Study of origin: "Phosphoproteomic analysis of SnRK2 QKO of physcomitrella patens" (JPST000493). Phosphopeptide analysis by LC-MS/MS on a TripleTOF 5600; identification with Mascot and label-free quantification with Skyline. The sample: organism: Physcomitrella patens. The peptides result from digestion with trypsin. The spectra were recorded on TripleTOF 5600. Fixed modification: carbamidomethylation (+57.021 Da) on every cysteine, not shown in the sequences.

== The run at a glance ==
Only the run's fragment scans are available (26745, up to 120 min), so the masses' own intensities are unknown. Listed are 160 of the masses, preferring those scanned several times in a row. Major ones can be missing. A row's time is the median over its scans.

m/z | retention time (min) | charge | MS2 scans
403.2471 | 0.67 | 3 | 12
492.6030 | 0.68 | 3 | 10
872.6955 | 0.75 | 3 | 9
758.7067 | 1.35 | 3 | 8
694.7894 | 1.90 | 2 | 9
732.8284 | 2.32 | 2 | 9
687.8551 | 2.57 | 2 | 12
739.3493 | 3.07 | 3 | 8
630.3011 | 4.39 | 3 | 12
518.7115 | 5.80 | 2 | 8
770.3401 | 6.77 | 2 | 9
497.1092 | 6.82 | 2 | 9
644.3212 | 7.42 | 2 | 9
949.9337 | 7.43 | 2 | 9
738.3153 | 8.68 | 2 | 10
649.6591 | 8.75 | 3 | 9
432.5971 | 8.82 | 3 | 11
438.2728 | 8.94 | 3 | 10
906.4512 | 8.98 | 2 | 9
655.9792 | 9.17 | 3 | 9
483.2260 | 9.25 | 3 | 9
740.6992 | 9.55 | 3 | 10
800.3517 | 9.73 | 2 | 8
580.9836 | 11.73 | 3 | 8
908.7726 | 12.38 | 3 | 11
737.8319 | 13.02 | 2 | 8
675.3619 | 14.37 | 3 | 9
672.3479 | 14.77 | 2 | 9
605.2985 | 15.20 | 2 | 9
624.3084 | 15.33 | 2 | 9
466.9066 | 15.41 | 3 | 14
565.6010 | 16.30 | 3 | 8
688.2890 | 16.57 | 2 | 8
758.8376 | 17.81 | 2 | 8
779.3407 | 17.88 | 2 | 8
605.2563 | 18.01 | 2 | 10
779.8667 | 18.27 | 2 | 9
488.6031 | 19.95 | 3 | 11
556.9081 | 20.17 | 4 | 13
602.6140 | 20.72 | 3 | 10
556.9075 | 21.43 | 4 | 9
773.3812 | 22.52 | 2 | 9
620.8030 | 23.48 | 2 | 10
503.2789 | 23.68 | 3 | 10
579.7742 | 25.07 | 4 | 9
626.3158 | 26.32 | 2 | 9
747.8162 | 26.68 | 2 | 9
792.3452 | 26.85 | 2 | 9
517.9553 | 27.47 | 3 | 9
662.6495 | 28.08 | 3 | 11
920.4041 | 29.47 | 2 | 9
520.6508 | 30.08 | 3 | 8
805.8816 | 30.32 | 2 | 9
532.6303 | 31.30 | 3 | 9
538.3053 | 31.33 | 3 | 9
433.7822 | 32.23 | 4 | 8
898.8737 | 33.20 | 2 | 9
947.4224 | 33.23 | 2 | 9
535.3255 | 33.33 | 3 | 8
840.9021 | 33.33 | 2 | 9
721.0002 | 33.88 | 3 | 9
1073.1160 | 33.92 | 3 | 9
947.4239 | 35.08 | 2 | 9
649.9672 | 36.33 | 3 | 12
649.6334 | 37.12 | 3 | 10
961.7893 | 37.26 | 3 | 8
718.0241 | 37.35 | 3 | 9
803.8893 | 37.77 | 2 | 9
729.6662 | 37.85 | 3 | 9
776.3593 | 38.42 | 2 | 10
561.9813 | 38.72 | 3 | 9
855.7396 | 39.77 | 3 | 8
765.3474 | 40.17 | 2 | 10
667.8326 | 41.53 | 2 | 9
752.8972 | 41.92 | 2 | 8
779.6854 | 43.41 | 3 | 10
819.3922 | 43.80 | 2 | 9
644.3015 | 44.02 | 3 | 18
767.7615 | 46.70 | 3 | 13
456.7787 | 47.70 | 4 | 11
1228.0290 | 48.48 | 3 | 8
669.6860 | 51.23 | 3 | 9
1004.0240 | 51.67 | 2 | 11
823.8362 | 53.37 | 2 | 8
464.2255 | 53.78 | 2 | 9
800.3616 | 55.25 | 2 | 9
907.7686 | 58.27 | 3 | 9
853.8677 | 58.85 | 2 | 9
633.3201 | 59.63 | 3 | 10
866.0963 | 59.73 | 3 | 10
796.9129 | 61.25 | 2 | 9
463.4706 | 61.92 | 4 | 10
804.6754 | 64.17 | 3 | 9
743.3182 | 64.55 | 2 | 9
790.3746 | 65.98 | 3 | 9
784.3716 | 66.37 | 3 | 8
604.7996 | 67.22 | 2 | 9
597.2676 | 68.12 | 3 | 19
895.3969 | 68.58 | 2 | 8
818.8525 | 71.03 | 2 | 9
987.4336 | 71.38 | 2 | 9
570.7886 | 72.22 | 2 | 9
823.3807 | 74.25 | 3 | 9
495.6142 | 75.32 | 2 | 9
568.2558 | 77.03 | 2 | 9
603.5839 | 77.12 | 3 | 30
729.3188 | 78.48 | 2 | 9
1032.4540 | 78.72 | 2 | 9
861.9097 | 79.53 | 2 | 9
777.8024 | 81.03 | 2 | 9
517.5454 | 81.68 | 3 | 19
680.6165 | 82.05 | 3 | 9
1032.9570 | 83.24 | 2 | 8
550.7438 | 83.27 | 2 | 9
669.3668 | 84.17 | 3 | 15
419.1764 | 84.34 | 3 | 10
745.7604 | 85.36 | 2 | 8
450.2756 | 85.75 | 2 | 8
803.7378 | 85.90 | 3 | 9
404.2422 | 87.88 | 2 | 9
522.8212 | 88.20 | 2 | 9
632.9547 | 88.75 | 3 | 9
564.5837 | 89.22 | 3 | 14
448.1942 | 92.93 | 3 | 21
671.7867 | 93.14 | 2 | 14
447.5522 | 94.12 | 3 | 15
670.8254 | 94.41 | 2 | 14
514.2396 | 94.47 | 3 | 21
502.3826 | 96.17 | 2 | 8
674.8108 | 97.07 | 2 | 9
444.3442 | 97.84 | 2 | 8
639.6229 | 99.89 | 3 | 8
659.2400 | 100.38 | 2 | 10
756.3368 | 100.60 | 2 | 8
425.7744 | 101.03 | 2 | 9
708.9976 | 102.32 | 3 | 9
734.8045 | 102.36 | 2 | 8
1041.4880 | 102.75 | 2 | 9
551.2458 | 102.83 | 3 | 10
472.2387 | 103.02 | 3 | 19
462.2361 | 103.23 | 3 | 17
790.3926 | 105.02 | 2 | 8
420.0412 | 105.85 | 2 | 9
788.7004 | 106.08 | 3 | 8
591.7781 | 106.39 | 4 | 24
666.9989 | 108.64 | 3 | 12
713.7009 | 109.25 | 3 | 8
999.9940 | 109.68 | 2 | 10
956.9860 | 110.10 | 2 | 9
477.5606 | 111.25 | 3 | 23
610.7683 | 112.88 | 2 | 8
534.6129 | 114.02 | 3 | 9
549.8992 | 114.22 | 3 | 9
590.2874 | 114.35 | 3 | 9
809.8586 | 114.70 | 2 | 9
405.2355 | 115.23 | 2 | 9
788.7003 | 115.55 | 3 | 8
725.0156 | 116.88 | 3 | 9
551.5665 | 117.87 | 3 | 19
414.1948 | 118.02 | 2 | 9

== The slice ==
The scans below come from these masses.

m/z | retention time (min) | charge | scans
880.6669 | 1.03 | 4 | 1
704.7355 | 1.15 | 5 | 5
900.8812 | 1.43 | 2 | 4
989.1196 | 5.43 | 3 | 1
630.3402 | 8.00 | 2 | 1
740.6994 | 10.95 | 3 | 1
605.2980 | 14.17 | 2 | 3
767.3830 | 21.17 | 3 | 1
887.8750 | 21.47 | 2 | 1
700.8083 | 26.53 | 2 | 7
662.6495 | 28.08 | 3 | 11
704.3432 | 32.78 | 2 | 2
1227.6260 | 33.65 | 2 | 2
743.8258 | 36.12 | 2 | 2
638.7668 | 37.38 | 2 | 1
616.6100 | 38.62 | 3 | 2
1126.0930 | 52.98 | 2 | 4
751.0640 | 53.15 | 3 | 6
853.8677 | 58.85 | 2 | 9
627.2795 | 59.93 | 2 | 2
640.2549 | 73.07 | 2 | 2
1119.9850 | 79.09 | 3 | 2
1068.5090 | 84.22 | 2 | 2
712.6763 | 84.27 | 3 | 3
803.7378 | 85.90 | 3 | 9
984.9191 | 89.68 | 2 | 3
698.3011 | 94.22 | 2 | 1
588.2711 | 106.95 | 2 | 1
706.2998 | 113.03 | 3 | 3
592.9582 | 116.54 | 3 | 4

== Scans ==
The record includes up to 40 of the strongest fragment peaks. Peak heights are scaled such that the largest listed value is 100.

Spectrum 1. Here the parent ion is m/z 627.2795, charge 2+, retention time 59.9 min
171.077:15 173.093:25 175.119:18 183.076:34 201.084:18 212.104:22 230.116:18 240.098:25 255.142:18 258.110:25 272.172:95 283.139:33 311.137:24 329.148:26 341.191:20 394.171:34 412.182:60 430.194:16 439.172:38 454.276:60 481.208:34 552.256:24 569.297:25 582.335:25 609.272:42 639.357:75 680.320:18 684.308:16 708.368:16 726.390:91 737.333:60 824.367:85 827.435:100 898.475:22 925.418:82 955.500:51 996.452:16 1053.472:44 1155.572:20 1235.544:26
Ion assignments: 175.119 (y1); 272.172 (y2); 439.172 (y3); 552.256 (y4); 680.320 (y5); 737.333 (y6); 824.367 (y7); 925.418 (y8); 996.452 (y9); 1053.472 (y10); 201.084 (b2); 258.110 (b3); 329.148 (b4); 430.194 (b5); 255.142 (y2-NH3); 341.191 (y3-H3PO4); 454.276 (y4-H3PO4); 582.335 (y5-H3PO4); 639.357 (y6-H3PO4); 726.390 (y7-H3PO4); 827.435 (y8-H3PO4); 898.475 (y9-H3PO4); 955.500 (y10-H3PO4); 183.076 (b2-H2O); 240.098 (b3-H2O); 311.137 (b4-H2O); 412.182 (b5-H2O); 173.093 (a2); 230.116 (a3)
Possible identities: {"EAGATSGQLS[Phospho]PR": 0.99}

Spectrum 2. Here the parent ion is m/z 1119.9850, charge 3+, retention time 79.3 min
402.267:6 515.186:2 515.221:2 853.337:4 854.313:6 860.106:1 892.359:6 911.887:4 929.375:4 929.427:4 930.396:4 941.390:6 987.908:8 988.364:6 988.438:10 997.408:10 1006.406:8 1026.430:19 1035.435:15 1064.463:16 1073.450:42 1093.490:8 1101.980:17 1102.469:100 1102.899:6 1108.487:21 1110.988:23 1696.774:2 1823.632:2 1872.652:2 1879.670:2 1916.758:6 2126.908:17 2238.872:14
Ion assignments: no ion series assigned
Possible identities: none found

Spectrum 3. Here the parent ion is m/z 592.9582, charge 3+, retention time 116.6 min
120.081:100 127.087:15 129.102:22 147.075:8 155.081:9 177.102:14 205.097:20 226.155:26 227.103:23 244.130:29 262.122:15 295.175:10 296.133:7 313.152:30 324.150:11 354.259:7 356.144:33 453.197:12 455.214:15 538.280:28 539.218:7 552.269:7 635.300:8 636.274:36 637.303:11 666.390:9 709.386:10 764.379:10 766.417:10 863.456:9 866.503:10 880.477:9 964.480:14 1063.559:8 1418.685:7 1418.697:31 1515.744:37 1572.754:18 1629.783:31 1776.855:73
Ion assignments: 1418.697 (y11); 1515.744 (y12); 1572.754 (y13); 205.097 (b2); 262.122 (b3); 129.102 (y1-H2O); 244.130 (y2-NH3); 709.386 (y12-H3PO4 2+); 177.102 (a2); 1776.855 (precursor); 120.081 (F immonium)
Possible identities: {"GFGPGS[Phospho]RIIIT[Phospho]TRNK": 0.25, "GFGPGSRIIIT[Phospho]T[Phospho]RNK": 0.15, "GFGPGS[Phospho]RIIITT[Phospho]RNK": 0.15, "other": 0.45}
The doubt is over which residue is modified.

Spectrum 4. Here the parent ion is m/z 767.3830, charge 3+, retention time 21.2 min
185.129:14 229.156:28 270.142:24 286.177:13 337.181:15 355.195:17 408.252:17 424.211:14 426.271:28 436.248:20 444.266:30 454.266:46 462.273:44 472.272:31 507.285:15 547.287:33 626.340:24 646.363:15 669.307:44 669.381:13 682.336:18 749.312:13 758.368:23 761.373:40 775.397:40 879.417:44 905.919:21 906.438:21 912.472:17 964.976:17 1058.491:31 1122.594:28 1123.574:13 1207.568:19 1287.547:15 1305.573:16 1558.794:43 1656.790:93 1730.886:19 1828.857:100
Ion assignments: 547.287 (y5); 646.363 (y6); 775.397 (y7); 1122.594 (y10); 1656.790 (y15); 879.417 (y16 2+); 1828.857 (y17); 1058.491 (y20 2+); 185.129 (b2); 286.177 (b3); 472.272 (b5); 758.368 (y7-NH3); 1558.794 (y15-H3PO4); 1730.886 (y17-H3PO4); 905.919 (y17-H2O 2+); 906.438 (y17-NH3 2+); 355.195 (b4-H2O); 454.266 (b5-H2O); 626.340 (b7-H2O); 761.373 (precursor-H2O 3+)
Possible identities: {"LATSVATPVNGS[Phospho]PLHEVNGTQK": 0.90}

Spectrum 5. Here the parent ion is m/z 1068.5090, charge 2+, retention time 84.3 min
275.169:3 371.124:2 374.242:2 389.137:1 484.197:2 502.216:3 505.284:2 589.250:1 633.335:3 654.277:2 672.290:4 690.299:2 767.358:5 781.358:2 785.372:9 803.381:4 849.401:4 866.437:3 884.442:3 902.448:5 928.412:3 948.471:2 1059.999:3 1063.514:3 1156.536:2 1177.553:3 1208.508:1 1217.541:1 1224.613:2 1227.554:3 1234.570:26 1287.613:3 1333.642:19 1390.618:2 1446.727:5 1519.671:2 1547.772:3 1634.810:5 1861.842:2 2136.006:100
Ion assignments: 275.169 (y2); 374.242 (y3); 505.284 (y4); 633.335 (y5); 849.401 (y7); 948.471 (y8); 1063.514 (y9); 1177.553 (y10); 1234.570 (y11); 1333.642 (y12); 1446.727 (y13); 1547.772 (y14); 1634.810 (y15); 389.137 (b4); 502.216 (b5); 589.250 (b6); 690.299 (b7); 803.381 (b8); 902.448 (b9); 1287.613 (b13); 1861.842 (b18); 1217.541 (y11-NH3); 371.124 (b4-H2O); 484.197 (b5-H2O); 672.290 (b7-H2O); 785.372 (b8-H2O); 884.442 (b9-H2O); 1059.999 (precursor-NH3 2+); 2136.006 (precursor)
Possible identities: {"DGSELSTIVGNDVSEQMVQK": 0.99}

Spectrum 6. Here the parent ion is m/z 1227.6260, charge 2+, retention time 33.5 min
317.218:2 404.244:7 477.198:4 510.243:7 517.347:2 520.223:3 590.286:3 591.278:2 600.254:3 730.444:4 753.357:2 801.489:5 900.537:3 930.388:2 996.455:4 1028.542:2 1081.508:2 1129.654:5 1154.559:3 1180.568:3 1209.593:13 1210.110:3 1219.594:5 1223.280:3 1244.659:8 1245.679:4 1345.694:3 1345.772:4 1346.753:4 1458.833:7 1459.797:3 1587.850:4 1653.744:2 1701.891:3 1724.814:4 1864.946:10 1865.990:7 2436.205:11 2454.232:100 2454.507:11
Ion assignments: 317.218 (y3); 404.244 (y4); 730.444 (y7); 801.489 (y8); 900.537 (y9); 1129.654 (y11); 1458.833 (y14); 1587.850 (y15); 1701.891 (y16); 1864.946 (y17); 477.198 (b4); 590.286 (b5); 753.357 (b6); 1653.744 (b14); 1724.814 (b15); 2454.232 (precursor)
Possible identities: {"EFEAIYNELTDTQVANVISAVK": 0.99}

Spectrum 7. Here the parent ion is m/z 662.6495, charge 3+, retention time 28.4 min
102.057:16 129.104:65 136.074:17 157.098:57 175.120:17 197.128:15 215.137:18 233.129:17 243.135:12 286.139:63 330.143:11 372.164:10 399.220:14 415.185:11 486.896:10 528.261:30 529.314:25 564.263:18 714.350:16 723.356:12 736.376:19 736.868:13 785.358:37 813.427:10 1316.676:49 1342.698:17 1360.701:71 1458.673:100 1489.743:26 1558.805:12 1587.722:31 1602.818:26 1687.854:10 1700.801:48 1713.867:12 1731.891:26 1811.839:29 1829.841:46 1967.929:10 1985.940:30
Ion assignments: 175.120 (y1); 529.314 (y4); 1458.673 (y12); 1587.722 (y13); 1700.801 (y14); 1829.841 (y15); 157.098 (b2); 286.139 (b3); 399.220 (b4); 528.261 (b5); 1811.839 (b16); 813.427 (y7-H3PO4); 1360.701 (y12-H3PO4); 1489.743 (y13-H3PO4); 785.358 (y13-H2O 2+); 1602.818 (y14-H3PO4); 1731.891 (y15-H3PO4); 1713.867 (b16-H3PO4); 129.104 (a2); 1985.940 (precursor); 215.137 (internal-EI-CO); 243.135 (internal-EI); 102.057 (E immonium); 136.074 (Y immonium)
Possible identities: {"GVEIEPYSSLNTS[Phospho]PTRR": 0.70, "GVEIEPYSSLNT[Phospho]SPTRR": 0.10, "other": 0.20}
The doubt is over which residue is modified.

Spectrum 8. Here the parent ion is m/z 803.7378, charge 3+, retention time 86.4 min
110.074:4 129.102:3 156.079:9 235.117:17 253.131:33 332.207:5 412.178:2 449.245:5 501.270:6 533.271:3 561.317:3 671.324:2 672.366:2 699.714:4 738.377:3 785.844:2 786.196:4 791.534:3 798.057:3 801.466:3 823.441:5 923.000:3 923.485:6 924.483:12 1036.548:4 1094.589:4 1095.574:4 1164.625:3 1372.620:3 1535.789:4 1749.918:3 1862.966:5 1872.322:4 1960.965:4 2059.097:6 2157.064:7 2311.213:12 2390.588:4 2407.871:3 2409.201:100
Ion assignments: 156.079 (y1); 253.131 (y2); 449.245 (y4); 823.441 (y7); 924.483 (y8); 1094.589 (y10); 1372.620 (b13); 1960.965 (b18); 2157.064 (b20); 235.117 (y2-H2O); 412.178 (b4-H3PO4); 1749.918 (b17-H3PO4); 1862.966 (b18-H3PO4); 2059.097 (b20-H3PO4); 798.057 (precursor-NH3 3+)
Possible identities: {"VDS[Phospho]QSSLKPVGHGITFNLPVPH": 0.40, "VDSQSS[Phospho]LKPVGHGITFNLPVPH": 0.25, "VDSQS[Phospho]SLKPVGHGITFNLPVPH": 0.20}
The doubt is over which residue is modified.

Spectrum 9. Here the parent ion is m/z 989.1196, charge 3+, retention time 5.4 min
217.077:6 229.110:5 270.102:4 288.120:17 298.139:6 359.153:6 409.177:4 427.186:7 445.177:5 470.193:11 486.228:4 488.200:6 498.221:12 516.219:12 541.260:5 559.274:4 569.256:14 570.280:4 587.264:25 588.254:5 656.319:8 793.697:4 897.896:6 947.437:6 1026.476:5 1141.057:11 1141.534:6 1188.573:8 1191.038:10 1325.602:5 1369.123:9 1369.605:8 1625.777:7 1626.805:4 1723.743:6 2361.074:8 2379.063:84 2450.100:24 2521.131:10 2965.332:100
Ion assignments: 1188.573 (y11); 1369.605 (y12); 1723.743 (y16); 897.896 (y17 2+); 947.437 (y18 2+); 1026.476 (y20 2+); 1141.534 (y22 2+); 2379.063 (y23); 2450.100 (y24); 2521.131 (y25); 1325.602 (y26 2+); 1369.123 (y27 2+); 587.264 (b6); 1625.777 (y16-H3PO4); 2361.074 (y23-H2O); 1141.057 (y23-H3PO4 2+); 298.139 (b3-H2O); 427.186 (b4-H2O); 498.221 (b5-H2O); 569.256 (b6-H2O); 559.274 (a6); 2965.332 (precursor); 288.120 (internal-SEA); 359.153 (internal-SEAA)
Possible identities: {"EVSEAAPTESAVAPAADT[Phospho]PDRVATSDEKA": 0.75, "EVSEAAPTESAVAPAADTPDRVATS[Phospho]DEKA": 0.10, "EVSEAAPTESAVAPAADTPDRVAT[Phospho]SDEKA": 0.05}
The doubt is over which residue is modified.

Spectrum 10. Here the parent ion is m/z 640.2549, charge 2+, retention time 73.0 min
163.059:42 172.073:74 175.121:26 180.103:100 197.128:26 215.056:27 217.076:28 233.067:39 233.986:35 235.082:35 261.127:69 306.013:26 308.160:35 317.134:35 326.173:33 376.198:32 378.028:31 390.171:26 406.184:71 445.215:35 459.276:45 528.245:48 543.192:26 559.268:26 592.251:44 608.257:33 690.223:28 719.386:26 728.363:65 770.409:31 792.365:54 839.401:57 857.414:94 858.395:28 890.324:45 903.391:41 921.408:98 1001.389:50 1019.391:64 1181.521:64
Ion assignments: 175.121 (y1); 376.198 (y3); 543.192 (y4); 690.223 (y5); 1019.391 (y8); 261.127 (b2); 390.171 (b3); 445.215 (y4-H3PO4); 592.251 (y5-H3PO4); 792.365 (y7-H3PO4); 921.408 (y8-H3PO4); 1001.389 (y8-H2O); 197.128 (b2-CH4SO); 326.173 (b3-CH4SO); 608.257 (precursor-CH4SO 2+)
Possible identities: {"LM[Oxidation]ESLM[Oxidation]S[Phospho]SNR": 0.85, "LM[Oxidation]ESLM[Oxidation]SS[Phospho]NR": 0.15}
The doubt is over which residue is modified.

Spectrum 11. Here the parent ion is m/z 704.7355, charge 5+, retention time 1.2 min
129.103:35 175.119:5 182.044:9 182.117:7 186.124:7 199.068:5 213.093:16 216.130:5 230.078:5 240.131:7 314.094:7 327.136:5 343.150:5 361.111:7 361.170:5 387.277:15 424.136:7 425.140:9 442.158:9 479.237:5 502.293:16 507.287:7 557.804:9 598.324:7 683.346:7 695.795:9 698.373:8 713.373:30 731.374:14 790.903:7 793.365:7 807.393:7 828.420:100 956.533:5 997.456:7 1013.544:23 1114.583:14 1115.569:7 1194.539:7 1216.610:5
Ion assignments: 175.119 (y1); 387.277 (y3); 502.293 (y4); 731.374 (y6); 828.420 (y7); 956.533 (y8); 1013.544 (y9); 1114.583 (y10); 557.804 (y10 2+); 713.373 (y13 2+); 997.456 (b17 2+); 598.324 (y11-H2O 2+); 442.158 (b4-CH4SO); 1194.539 (b21-H2O 2+); 186.124 (internal-GK); 230.078 (internal-ND)
Possible identities: {"DM[Oxidation]DQKPLGS[Phospho]PKRENVDSTPDVTGKPNDDLVR": 0.60, "DM[Oxidation]DQKPLGSPKRENVDST[Phospho]PDVTGKPNDDLVR": 0.20, "DM[Oxidation]DQKPLGSPKRENVDS[Phospho]TPDVTGKPNDDLVR": 0.10}
The doubt is over which residue is modified.

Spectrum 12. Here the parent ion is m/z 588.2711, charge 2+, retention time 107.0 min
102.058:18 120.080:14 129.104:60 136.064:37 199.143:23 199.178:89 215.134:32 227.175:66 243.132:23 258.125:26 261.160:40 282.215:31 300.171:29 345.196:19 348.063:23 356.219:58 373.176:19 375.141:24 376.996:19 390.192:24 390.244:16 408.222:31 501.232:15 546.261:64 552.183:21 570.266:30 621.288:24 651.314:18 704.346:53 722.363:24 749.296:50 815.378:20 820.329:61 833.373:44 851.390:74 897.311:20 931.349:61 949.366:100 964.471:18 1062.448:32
Ion assignments: 261.160 (y3); 408.222 (y4); 749.296 (y7); 375.141 (y7 2+); 820.329 (y8); 949.366 (y9); 1062.448 (y10); 227.175 (b2); 356.219 (b3); 651.314 (y7-H3PO4); 851.390 (y9-H3PO4); 931.349 (y9-H2O); 964.471 (y10-H3PO4); 199.178 (a2); 243.132 (internal-LE); 120.080 (F immonium)
Possible identities: {"ILEASS[Phospho]SFKGG": 0.35, "ILEASSS[Phospho]FKGG": 0.35, "ILEAS[Phospho]SSFKGG": 0.25}
The doubt is over which residue is modified.

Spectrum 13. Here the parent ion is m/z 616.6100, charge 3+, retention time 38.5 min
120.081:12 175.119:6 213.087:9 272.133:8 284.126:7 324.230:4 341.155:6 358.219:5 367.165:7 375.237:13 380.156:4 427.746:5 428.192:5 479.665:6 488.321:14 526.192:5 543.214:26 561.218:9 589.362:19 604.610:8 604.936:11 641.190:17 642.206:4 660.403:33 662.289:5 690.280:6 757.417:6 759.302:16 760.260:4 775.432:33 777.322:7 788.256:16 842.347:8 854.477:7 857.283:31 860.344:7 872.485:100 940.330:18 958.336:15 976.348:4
Ion assignments: 175.119 (y1); 375.237 (y3); 488.321 (y4); 589.362 (y5); 660.403 (y6); 775.432 (y7); 872.485 (y8); 272.133 (b2); 641.190 (b5); 788.256 (b6); 976.348 (b8); 757.417 (y7-H2O); 854.477 (y8-H2O); 427.746 (y8-H2O 2+); 341.155 (b3-H3PO4); 428.192 (b4-H3PO4); 543.214 (b5-H3PO4); 690.280 (b6-H3PO4); 777.322 (b7-H3PO4); 857.283 (b7-H2O); 958.336 (b8-H2O); 479.665 (b8-H2O 2+); 213.087 (internal-PD); 284.126 (internal-PDA); 120.081 (F immonium)
Possible identities: {"RDS[Phospho]SDFSTPDATISLR": 0.80, "RDSS[Phospho]DFSTPDATISLR": 0.20}
The doubt is over which residue is modified.

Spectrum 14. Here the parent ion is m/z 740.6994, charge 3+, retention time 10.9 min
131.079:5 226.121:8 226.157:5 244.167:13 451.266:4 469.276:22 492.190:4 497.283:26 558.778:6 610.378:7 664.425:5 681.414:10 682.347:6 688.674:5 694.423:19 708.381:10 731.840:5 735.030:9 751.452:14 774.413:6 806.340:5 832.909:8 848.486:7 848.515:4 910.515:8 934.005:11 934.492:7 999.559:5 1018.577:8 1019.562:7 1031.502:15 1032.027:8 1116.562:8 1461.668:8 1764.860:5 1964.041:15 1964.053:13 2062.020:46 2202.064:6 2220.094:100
Ion assignments: 244.167 (y2); 469.276 (y4); 694.423 (y6); 1116.562 (y10); 558.778 (y10 2+); 1764.860 (y15); 2062.020 (y18); 1031.502 (y18 2+); 226.157 (y2-H2O); 451.266 (y4-H2O); 1018.577 (y10-H3PO4); 934.005 (y17-H3PO4 2+); 1964.041 (y18-H3PO4); 131.079 (a2); 735.030 (precursor-NH3 3+); 2220.094 (precursor)
Possible identities: {"GTPSLTPRLT[Phospho]PTGS[Phospho]PKPQPK": 0.45, "GTPSLT[Phospho]PRLTPTGS[Phospho]PKPQPK": 0.20, "GTPS[Phospho]LTPRLTPTGS[Phospho]PKPQPK": 0.10, "GTPSLTPRLT[Phospho]PT[Phospho]GSPKPQPK": 0.05, "other": 0.20}
The doubt is over which residue is modified.

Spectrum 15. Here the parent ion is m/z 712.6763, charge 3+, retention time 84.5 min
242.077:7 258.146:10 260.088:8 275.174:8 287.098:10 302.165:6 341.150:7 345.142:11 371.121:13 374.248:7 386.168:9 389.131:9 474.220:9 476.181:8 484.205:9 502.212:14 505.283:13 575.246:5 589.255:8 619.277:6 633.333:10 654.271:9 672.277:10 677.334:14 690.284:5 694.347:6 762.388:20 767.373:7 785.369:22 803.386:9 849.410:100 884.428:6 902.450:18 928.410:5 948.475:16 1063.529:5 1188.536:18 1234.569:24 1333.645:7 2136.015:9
The same neutral mass as scan 5, in a different charge state and at about the same time. Recurring here: that scan's y2, y4, y5, y7, y8, y9, y11 and y12.
Ion assignments: 275.174 (y2); 505.283 (y4); 633.333 (y5); 762.388 (y6); 849.410 (y7); 948.475 (y8); 1063.529 (y9); 1234.569 (y11); 1333.645 (y12); 260.088 (b3); 389.131 (b4); 502.212 (b5); 589.255 (b6); 690.284 (b7); 803.386 (b8); 902.450 (b9); 1188.536 (b12); 258.146 (y2-NH3); 242.077 (b3-H2O); 371.121 (b4-H2O); 484.205 (b5-H2O); 672.277 (b7-H2O); 785.369 (b8-H2O); 884.428 (b9-H2O); 474.220 (a5); 2136.015 (precursor); 287.098 (internal-GND); 345.142 (internal-SEQ); 386.168 (internal-VGND); 476.181 (internal-SEQM)
Possible identities: {"DGSELSTIVGNDVSEQMVQK": 0.99}

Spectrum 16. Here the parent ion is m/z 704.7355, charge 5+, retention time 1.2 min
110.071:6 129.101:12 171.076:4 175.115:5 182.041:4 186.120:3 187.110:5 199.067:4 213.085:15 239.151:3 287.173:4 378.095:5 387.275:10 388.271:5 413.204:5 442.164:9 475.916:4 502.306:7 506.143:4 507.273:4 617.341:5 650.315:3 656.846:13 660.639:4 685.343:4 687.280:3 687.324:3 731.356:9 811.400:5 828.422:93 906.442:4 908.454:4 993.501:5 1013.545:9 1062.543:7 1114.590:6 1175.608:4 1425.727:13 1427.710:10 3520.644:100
Ion assignments: 387.275 (y3); 502.306 (y4); 731.356 (y6); 828.422 (y7); 1013.545 (y9); 507.273 (y9 2+); 1114.590 (y10); 1425.727 (y13); 475.916 (y13 3+); 378.095 (b3); 685.343 (b12 2+); 811.400 (y7-NH3); 287.173 (internal-TGK); 413.204 (internal-PDVT)
Possible identities: {"DM[Oxidation]DQKPLGSPKRENVDST[Phospho]PDVTGKPNDDLVR": 0.45, "DM[Oxidation]DQKPLGS[Phospho]PKRENVDSTPDVTGKPNDDLVR": 0.25, "DM[Oxidation]DQKPLGSPKRENVDS[Phospho]TPDVTGKPNDDLVR": 0.20}
The doubt is over which residue is modified.

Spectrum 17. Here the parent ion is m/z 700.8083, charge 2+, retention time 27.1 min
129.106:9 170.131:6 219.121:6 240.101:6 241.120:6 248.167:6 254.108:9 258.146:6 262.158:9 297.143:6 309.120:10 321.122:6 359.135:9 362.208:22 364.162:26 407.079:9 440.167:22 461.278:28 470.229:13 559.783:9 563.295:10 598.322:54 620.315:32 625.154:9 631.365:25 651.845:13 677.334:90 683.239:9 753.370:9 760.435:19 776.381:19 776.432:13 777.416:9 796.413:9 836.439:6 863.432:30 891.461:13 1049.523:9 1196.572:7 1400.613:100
Ion assignments: 248.167 (y2); 362.208 (y3); 461.278 (y4); 631.365 (y6); 760.435 (y7); 891.461 (y8); 1049.523 (y10); 559.783 (y11-H3PO4 2+); 1400.613 (precursor)
Possible identities: {"SPS[Phospho]GTMEGIVNTK": 0.50, "S[Phospho]PSGTMEGIVNTK": 0.45}
The doubt is over which residue is modified.

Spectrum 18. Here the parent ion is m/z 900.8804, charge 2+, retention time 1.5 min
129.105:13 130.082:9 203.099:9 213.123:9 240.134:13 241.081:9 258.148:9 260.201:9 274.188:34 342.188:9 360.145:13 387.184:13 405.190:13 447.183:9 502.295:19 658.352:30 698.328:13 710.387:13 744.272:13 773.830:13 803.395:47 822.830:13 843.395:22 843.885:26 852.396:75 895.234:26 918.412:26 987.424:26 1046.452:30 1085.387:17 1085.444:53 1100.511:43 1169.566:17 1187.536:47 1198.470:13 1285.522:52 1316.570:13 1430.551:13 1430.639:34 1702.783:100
Ion assignments: 502.295 (y4); 803.395 (y7); 918.412 (y8); 1285.522 (y11); 822.830 (y14 2+); 258.148 (b3); 387.184 (b4); 987.424 (y9-H3PO4); 1100.511 (y10-H3PO4); 1187.536 (y11-H3PO4); 1316.570 (y12-H3PO4); 773.830 (y14-H3PO4 2+); 240.134 (b3-H2O); 698.328 (b7-H2O)
Possible identities: {"GVTEESLS[Phospho]DGEDNQLK": 0.98}

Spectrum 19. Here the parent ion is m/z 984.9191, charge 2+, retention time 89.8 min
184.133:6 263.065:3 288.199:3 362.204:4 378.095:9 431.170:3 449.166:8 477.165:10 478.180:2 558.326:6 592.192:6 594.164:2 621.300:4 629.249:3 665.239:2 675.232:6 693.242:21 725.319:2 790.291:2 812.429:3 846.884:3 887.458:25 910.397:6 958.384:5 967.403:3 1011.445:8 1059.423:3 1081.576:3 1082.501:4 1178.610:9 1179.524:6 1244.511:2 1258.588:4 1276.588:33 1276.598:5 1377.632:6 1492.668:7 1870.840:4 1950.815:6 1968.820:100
Ion assignments: 362.204 (y3); 558.326 (y5); 725.319 (y6); 910.397 (y8); 1011.445 (y9); 1082.501 (y10); 1179.524 (y11); 1276.598 (y12); 1377.632 (y13); 1492.668 (y14); 263.065 (b2); 378.095 (b3); 477.165 (b4); 592.192 (b5); 693.242 (b6); 790.291 (b7); 958.384 (b9); 1059.423 (b10); 1244.511 (b12); 812.429 (y8-H3PO4); 1081.576 (y11-H3PO4); 1178.610 (y12-H3PO4); 1258.588 (y12-H2O); 675.232 (b6-H2O); 449.166 (a4); 1968.820 (precursor)
Possible identities: {"DM[Oxidation]DVDTPPATGQS[Phospho]PVSQK": 0.99}

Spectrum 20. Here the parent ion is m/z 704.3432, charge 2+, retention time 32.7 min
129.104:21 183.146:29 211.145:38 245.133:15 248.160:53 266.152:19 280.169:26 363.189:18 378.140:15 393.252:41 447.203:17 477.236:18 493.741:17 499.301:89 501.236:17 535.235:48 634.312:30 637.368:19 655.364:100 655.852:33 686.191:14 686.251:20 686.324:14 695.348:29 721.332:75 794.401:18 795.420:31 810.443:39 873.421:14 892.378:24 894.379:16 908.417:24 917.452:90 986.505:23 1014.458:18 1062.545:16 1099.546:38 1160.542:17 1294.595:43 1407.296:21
Ion assignments: 248.160 (y2); 363.189 (y3); 535.235 (y5); 634.312 (y6); 721.332 (y7); 917.452 (y9); 1294.595 (y12); 211.145 (b2); 1160.542 (b11); 129.104 (y1-H2O); 493.741 (y10-H3PO4 2+); 1099.546 (y11-H3PO4); 393.252 (b4-H3PO4); 1062.545 (b11-H3PO4); 183.146 (a2); 655.364 (precursor-H3PO4 2+); 695.348 (precursor-H2O 2+); 378.140 (internal-PLS[Phospho])
Possible identities: {"LPLS[Phospho]PVSVGDDTK": 0.99}

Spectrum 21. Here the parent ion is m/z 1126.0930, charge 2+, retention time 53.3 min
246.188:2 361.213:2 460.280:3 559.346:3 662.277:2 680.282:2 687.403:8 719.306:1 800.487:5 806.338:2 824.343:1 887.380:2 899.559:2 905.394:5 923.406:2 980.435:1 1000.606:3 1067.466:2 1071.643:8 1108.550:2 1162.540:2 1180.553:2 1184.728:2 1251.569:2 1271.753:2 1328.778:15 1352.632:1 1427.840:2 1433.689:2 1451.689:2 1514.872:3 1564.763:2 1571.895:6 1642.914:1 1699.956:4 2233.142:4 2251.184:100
Ion assignments: 361.213 (y3); 460.280 (y4); 559.346 (y5); 687.403 (y7); 800.487 (y8); 899.559 (y9); 1000.606 (y10); 1071.643 (y11); 1184.728 (y12); 1271.753 (y13); 1328.778 (y14); 1427.840 (y15); 1514.872 (y16); 1571.895 (y17); 1642.914 (y18); 1699.956 (y19); 680.282 (b7); 824.343 (b9); 923.406 (b10); 980.435 (b11); 1067.466 (b12); 1180.553 (b13); 1251.569 (b14); 1352.632 (b15); 1451.689 (b16); 1564.763 (b17); 662.277 (b7-H2O); 719.306 (b8-H2O); 806.338 (b9-H2O); 905.394 (b10-H2O); 1162.540 (b13-H2O); 1433.689 (b16-H2O); 2251.184 (precursor)
Possible identities: {"STDFTGAGSVGSIATVIGAVVDVK": 0.99}

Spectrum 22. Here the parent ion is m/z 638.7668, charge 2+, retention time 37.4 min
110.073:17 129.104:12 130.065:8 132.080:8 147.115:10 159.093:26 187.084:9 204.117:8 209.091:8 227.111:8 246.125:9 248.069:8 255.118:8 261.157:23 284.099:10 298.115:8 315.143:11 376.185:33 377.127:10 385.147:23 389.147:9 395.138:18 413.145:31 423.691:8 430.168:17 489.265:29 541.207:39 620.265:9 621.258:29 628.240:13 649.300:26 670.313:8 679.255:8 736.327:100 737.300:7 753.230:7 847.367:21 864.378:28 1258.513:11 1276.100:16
Ion assignments: 147.115 (y1); 261.157 (y2); 376.185 (y3); 489.265 (y4); 649.300 (y5); 736.327 (y6); 864.378 (y7); 413.145 (b3); 541.207 (b4); 628.240 (b5); 129.104 (y1-H2O); 847.367 (y7-NH3); 423.691 (y7-H2O 2+); 395.138 (b3-H2O); 385.147 (a3); 159.093 (W immonium)
Possible identities: {"[Gln->pyro-Glu]-QDWQSCLDNK": 0.99}

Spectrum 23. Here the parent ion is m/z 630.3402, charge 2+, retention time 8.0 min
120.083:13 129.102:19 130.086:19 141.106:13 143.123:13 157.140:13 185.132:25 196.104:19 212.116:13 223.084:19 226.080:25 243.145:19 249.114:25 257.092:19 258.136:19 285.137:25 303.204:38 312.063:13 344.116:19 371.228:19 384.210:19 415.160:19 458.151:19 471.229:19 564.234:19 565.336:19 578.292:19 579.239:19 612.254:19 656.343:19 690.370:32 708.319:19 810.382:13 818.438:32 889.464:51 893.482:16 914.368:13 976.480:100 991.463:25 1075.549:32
Ion assignments: 303.204 (y3); 690.370 (y6); 889.464 (y8); 976.480 (y9); 1075.549 (y10); 371.228 (b4); 129.102 (y1-H2O); 130.086 (y1-NH3)
Possible identities: {"IAVSAQNSWVGK": 0.90}

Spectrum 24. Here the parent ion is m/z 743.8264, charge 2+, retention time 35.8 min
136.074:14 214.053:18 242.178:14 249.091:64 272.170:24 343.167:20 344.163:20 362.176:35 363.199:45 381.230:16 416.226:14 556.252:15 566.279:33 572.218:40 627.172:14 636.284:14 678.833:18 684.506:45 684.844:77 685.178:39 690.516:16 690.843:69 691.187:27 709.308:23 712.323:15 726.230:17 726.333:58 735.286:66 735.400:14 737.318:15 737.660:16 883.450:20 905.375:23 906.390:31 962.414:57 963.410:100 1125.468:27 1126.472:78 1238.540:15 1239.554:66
Ion assignments: 272.170 (y2); 572.218 (y4); 735.286 (y5); 905.375 (y7); 962.414 (y8); 1125.468 (y9); 1238.540 (y10); 249.091 (b2); 362.176 (b3); 344.163 (b3-H2O); 136.074 (Y immonium)
Possible identities: {"TM[Oxidation]LYGGIYGY[Phospho]PR": 0.98}

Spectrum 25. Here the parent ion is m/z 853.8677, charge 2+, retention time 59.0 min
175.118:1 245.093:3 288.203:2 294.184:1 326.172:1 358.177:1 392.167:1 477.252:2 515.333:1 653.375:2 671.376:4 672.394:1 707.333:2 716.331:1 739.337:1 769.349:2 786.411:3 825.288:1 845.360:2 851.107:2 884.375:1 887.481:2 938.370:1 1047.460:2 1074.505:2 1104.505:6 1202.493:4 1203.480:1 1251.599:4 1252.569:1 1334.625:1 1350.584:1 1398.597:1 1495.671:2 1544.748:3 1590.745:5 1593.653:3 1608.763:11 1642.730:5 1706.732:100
Ion assignments: 175.118 (y1); 288.203 (y2); 515.333 (y4); 769.349 (y6); 884.375 (y7); 1202.493 (y10); 1593.653 (y13); 358.177 (b3); 938.370 (b8); 671.376 (y6-H3PO4); 786.411 (y7-H3PO4); 1104.505 (y10-H3PO4); 1251.599 (y11-H3PO4); 1398.597 (y12-H3PO4); 1495.671 (y13-H3PO4); 845.360 (precursor-NH3 2+)
Possible identities: {"LPM[Oxidation]FGCTDSS[Phospho]QVLR": 0.50, "LPM[Oxidation]FGCTDS[Phospho]SQVLR": 0.50}
The doubt is over which residue is modified.

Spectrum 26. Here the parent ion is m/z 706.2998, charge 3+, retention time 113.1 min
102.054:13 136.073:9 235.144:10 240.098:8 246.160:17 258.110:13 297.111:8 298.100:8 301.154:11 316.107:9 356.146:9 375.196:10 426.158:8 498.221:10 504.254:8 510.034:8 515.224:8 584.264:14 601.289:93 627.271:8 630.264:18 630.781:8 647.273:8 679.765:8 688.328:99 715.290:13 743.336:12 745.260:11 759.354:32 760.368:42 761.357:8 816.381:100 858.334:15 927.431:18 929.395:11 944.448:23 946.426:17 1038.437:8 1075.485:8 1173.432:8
Ion assignments: 246.160 (y2); 375.196 (y3); 601.289 (y5); 301.154 (y5 2+); 688.328 (y6); 759.354 (y7); 816.381 (y8); 944.448 (y9); 745.260 (b6); 858.334 (b7); 1173.432 (b10); 584.264 (y5-NH3); 927.431 (y9-NH3); 647.273 (b6-H3PO4); 760.368 (b7-H3PO4); 946.426 (b9-H3PO4); 1075.485 (b10-H3PO4); 235.144 (a2); 240.098 (internal-EQ-H2O); 258.110 (internal-EQ); 356.146 (internal-PEE); 102.054 (E immonium); 136.073 (Y immonium)
Possible identities: {"VYS[Phospho]NSNLGEEQGASPEEAR": 0.55, "VYSNS[Phospho]NLGEEQGASPEEAR": 0.40}
The doubt is over which residue is modified.

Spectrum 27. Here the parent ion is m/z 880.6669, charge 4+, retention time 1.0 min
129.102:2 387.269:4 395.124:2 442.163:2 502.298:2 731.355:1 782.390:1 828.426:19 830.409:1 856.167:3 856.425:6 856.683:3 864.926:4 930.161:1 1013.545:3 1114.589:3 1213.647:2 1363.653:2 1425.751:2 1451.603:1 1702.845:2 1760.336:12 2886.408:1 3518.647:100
Ion assignments: 387.269 (y3); 502.298 (y4); 731.355 (y6); 828.426 (y7); 1013.545 (y9); 1114.589 (y10); 1213.647 (y11); 1425.751 (y13); 864.926 (y16 2+); 2886.408 (y26); 1702.845 (y30 2+); 856.425 (y16-NH3 2+); 856.167 (precursor-H3PO4 4+); 1760.336 (precursor 2+)
Possible identities: {"DM[Oxidation]DQKPLGS[Phospho]PKRENVDSTPDVTGKPNDDLVR": 0.60, "DM[Oxidation]DQKPLGSPKRENVDST[Phospho]PDVTGKPNDDLVR": 0.20, "DM[Oxidation]DQKPLGSPKRENVDS[Phospho]TPDVTGKPNDDLVR": 0.10}
The doubt is over which residue is modified.

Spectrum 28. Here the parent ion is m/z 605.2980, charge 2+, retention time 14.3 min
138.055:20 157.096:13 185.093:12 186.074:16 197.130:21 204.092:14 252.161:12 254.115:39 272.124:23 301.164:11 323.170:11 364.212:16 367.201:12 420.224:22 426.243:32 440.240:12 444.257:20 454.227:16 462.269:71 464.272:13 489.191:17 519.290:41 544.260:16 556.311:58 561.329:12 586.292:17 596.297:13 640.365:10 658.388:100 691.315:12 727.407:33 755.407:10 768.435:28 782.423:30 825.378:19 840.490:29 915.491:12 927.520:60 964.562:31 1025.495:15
Ion assignments: 561.329 (y5); 658.388 (y6); 825.378 (y7); 1025.495 (y9); 185.093 (b2); 272.124 (b3); 640.365 (y6-H2O); 727.407 (y7-H3PO4); 364.212 (y7-H3PO4 2+); 840.490 (y8-H3PO4); 927.520 (y9-H3PO4); 464.272 (y9-H3PO4 2+); 254.115 (b3-H2O); 367.201 (b4-H2O); 454.227 (b5-H3PO4); 157.096 (a2); 556.311 (precursor-H3PO4 2+); 596.297 (precursor-H2O 2+)
Possible identities: {"SPSIS[Phospho]PSVSLR": 0.99}

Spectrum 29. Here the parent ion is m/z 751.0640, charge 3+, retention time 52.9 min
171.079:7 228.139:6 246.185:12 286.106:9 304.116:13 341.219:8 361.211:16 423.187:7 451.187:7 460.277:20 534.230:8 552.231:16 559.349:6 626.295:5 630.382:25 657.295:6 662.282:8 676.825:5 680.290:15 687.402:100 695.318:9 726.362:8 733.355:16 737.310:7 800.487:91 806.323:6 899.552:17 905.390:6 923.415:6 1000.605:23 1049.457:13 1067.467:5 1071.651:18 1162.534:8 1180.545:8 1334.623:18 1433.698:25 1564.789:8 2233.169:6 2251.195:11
Same neutral mass as scan 21, in a different charge state and at about the same time. The peaks in common include that scan's y3, y4, y5, y7, y8, y9, y10 and y11.
Ion assignments: 246.185 (y2); 361.211 (y3); 460.277 (y4); 559.349 (y5); 630.382 (y6); 687.402 (y7); 800.487 (y8); 899.552 (y9); 1000.605 (y10); 1071.651 (y11); 304.116 (b3); 451.187 (b4); 552.231 (b5); 680.290 (b7); 737.310 (b8); 923.415 (b10); 1067.467 (b12); 1180.545 (b13); 1564.789 (b17); 171.079 (b2-H2O); 286.106 (b3-H2O); 534.230 (b5-H2O); 662.282 (b7-H2O); 806.323 (b9-H2O); 905.390 (b10-H2O); 1049.457 (b12-H2O); 1162.534 (b13-H2O); 1334.623 (b15-H2O); 1433.698 (b16-H2O); 423.187 (a4); 2251.195 (precursor); 341.219 (internal-VIGA)
Possible identities: {"STDFTGAGSVGSIATVIGAVVDVK": 0.99}

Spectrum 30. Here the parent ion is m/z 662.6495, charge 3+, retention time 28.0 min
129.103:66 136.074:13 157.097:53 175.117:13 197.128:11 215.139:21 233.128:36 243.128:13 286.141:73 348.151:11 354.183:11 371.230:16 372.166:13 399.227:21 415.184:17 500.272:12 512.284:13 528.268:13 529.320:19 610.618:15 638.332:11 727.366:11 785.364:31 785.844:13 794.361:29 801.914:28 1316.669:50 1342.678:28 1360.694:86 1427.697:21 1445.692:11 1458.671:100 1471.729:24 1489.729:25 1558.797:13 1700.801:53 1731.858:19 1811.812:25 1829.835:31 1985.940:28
Ion assignments: 175.117 (y1); 529.320 (y4); 1458.671 (y12); 794.361 (y13 2+); 1700.801 (y14); 1829.835 (y15); 610.618 (y15 3+); 157.097 (b2); 286.141 (b3); 399.227 (b4); 528.268 (b5); 1811.812 (b16); 1360.694 (y12-H3PO4); 1489.729 (y13-H3PO4); 785.364 (y13-H2O 2+); 785.844 (y13-NH3 2+); 801.914 (y14-H3PO4 2+); 1731.858 (y15-H3PO4); 129.103 (a2); 371.230 (a4); 500.272 (a5); 1985.940 (precursor); 136.074 (Y immonium)
Possible identities: {"GVEIEPYSSLNTS[Phospho]PTRR": 0.65, "GVEIEPYS[Phospho]SLNTSPTRR": 0.10, "GVEIEPYSS[Phospho]LNTSPTRR": 0.10, "GVEIEPYSSLNT[Phospho]SPTRR": 0.05}
The doubt is over which residue is modified.

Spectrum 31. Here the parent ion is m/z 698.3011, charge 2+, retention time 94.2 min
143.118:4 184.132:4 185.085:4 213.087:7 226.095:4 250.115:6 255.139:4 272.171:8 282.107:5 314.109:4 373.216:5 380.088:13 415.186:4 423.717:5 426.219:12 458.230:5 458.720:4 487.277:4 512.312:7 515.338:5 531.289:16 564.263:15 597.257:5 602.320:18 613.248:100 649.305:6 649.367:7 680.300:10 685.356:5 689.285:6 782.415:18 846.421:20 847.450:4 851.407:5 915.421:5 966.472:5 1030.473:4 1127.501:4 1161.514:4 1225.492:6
Ion assignments: 272.171 (y2); 373.216 (y3); 531.289 (y5); 602.320 (y6); 846.421 (y8); 423.717 (y8 2+); 1225.492 (y11); 613.248 (y11 2+); 782.415 (y8-CH4SO); 915.421 (y9-H3PO4); 458.230 (y9-H3PO4 2+); 1030.473 (y10-H3PO4); 1127.501 (y11-H3PO4); 564.263 (y11-H3PO4 2+); 143.118 (a2); 649.305 (precursor-H3PO4 2+); 689.285 (precursor-H2O 2+); 213.087 (internal-PD); 380.088 (internal-PDS[Phospho])
Possible identities: {"GIPDS[Phospho]PM[Oxidation]AGTTPR": 0.99}

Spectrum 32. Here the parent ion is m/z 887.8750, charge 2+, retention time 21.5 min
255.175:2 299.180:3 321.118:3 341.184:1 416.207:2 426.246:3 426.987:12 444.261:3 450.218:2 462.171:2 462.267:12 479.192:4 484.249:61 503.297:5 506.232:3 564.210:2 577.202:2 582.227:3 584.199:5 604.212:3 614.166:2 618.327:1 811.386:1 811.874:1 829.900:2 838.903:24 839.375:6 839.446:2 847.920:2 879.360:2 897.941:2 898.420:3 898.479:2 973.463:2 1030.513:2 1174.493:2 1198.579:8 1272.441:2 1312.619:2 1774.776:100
Ion assignments: 503.297 (y4); 618.327 (y5); 973.463 (y8); 1198.579 (y11); 1312.619 (y12); 1272.441 (b12); 1174.493 (b12-H3PO4); 879.360 (precursor-NH3 2+)
Possible identities: {"S[Phospho]ASHNPAGPEEDWGIK": 0.75, "SAS[Phospho]HNPAGPEEDWGIK": 0.10}
The doubt is over which residue is modified.

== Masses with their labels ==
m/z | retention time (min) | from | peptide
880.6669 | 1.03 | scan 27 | DM[Oxidation]DQKPLGS[Phospho]PKRENVDSTPDVTGKPNDDLVR (site uncertain)
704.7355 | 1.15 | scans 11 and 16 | DM[Oxidation]DQKPLGS[Phospho]PKRENVDSTPDVTGKPNDDLVR (site uncertain)
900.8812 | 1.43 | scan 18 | GVTEESLS[Phospho]DGEDNQLK
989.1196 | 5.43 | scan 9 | EVSEAAPTESAVAPAADT[Phospho]PDRVATSDEKA (site uncertain)
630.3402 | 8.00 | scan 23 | IAVSAQNSWVGK
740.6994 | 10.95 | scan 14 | GTPSLTPRLT[Phospho]PTGS[Phospho]PKPQPK (site uncertain)
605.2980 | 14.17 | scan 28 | SPSIS[Phospho]PSVSLR
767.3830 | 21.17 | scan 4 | LATSVATPVNGS[Phospho]PLHEVNGTQK
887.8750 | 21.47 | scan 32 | S[Phospho]ASHNPAGPEEDWGIK (site uncertain)
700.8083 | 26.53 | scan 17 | SPS[Phospho]GTMEGIVNTK (site uncertain)
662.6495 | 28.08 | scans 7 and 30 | GVEIEPYSSLNTS[Phospho]PTRR (uncertain)
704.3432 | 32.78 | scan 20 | LPLS[Phospho]PVSVGDDTK
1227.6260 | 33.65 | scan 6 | EFEAIYNELTDTQVANVISAVK
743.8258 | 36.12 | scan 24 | TM[Oxidation]LYGGIYGY[Phospho]PR
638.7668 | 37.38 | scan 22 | [Gln->pyro-Glu]-QDWQSCLDNK
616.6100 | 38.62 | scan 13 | RDS[Phospho]SDFSTPDATISLR (site uncertain)
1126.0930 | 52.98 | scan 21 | STDFTGAGSVGSIATVIGAVVDVK
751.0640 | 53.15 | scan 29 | STDFTGAGSVGSIATVIGAVVDVK
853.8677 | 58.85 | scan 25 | LPM[Oxidation]FGCTDSS[Phospho]QVLR (site uncertain)
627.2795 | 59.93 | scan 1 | EAGATSGQLS[Phospho]PR
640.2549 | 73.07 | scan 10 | LM[Oxidation]ESLM[Oxidation]S[Phospho]SNR (site uncertain)
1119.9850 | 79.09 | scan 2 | unknown
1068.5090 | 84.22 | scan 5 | DGSELSTIVGNDVSEQMVQK
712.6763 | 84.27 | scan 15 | DGSELSTIVGNDVSEQMVQK
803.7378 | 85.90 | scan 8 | VDS[Phospho]QSSLKPVGHGITFNLPVPH (site uncertain)
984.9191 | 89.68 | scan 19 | DM[Oxidation]DVDTPPATGQS[Phospho]PVSQK
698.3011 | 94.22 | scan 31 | GIPDS[Phospho]PM[Oxidation]AGTTPR
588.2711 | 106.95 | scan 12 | ILEASS[Phospho]SFKGG (site uncertain)
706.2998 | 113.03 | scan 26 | VYS[Phospho]NSNLGEEQGASPEEAR (site uncertain)
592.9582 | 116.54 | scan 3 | GFGPGS[Phospho]RIIIT[Phospho]TRNK (only a guess)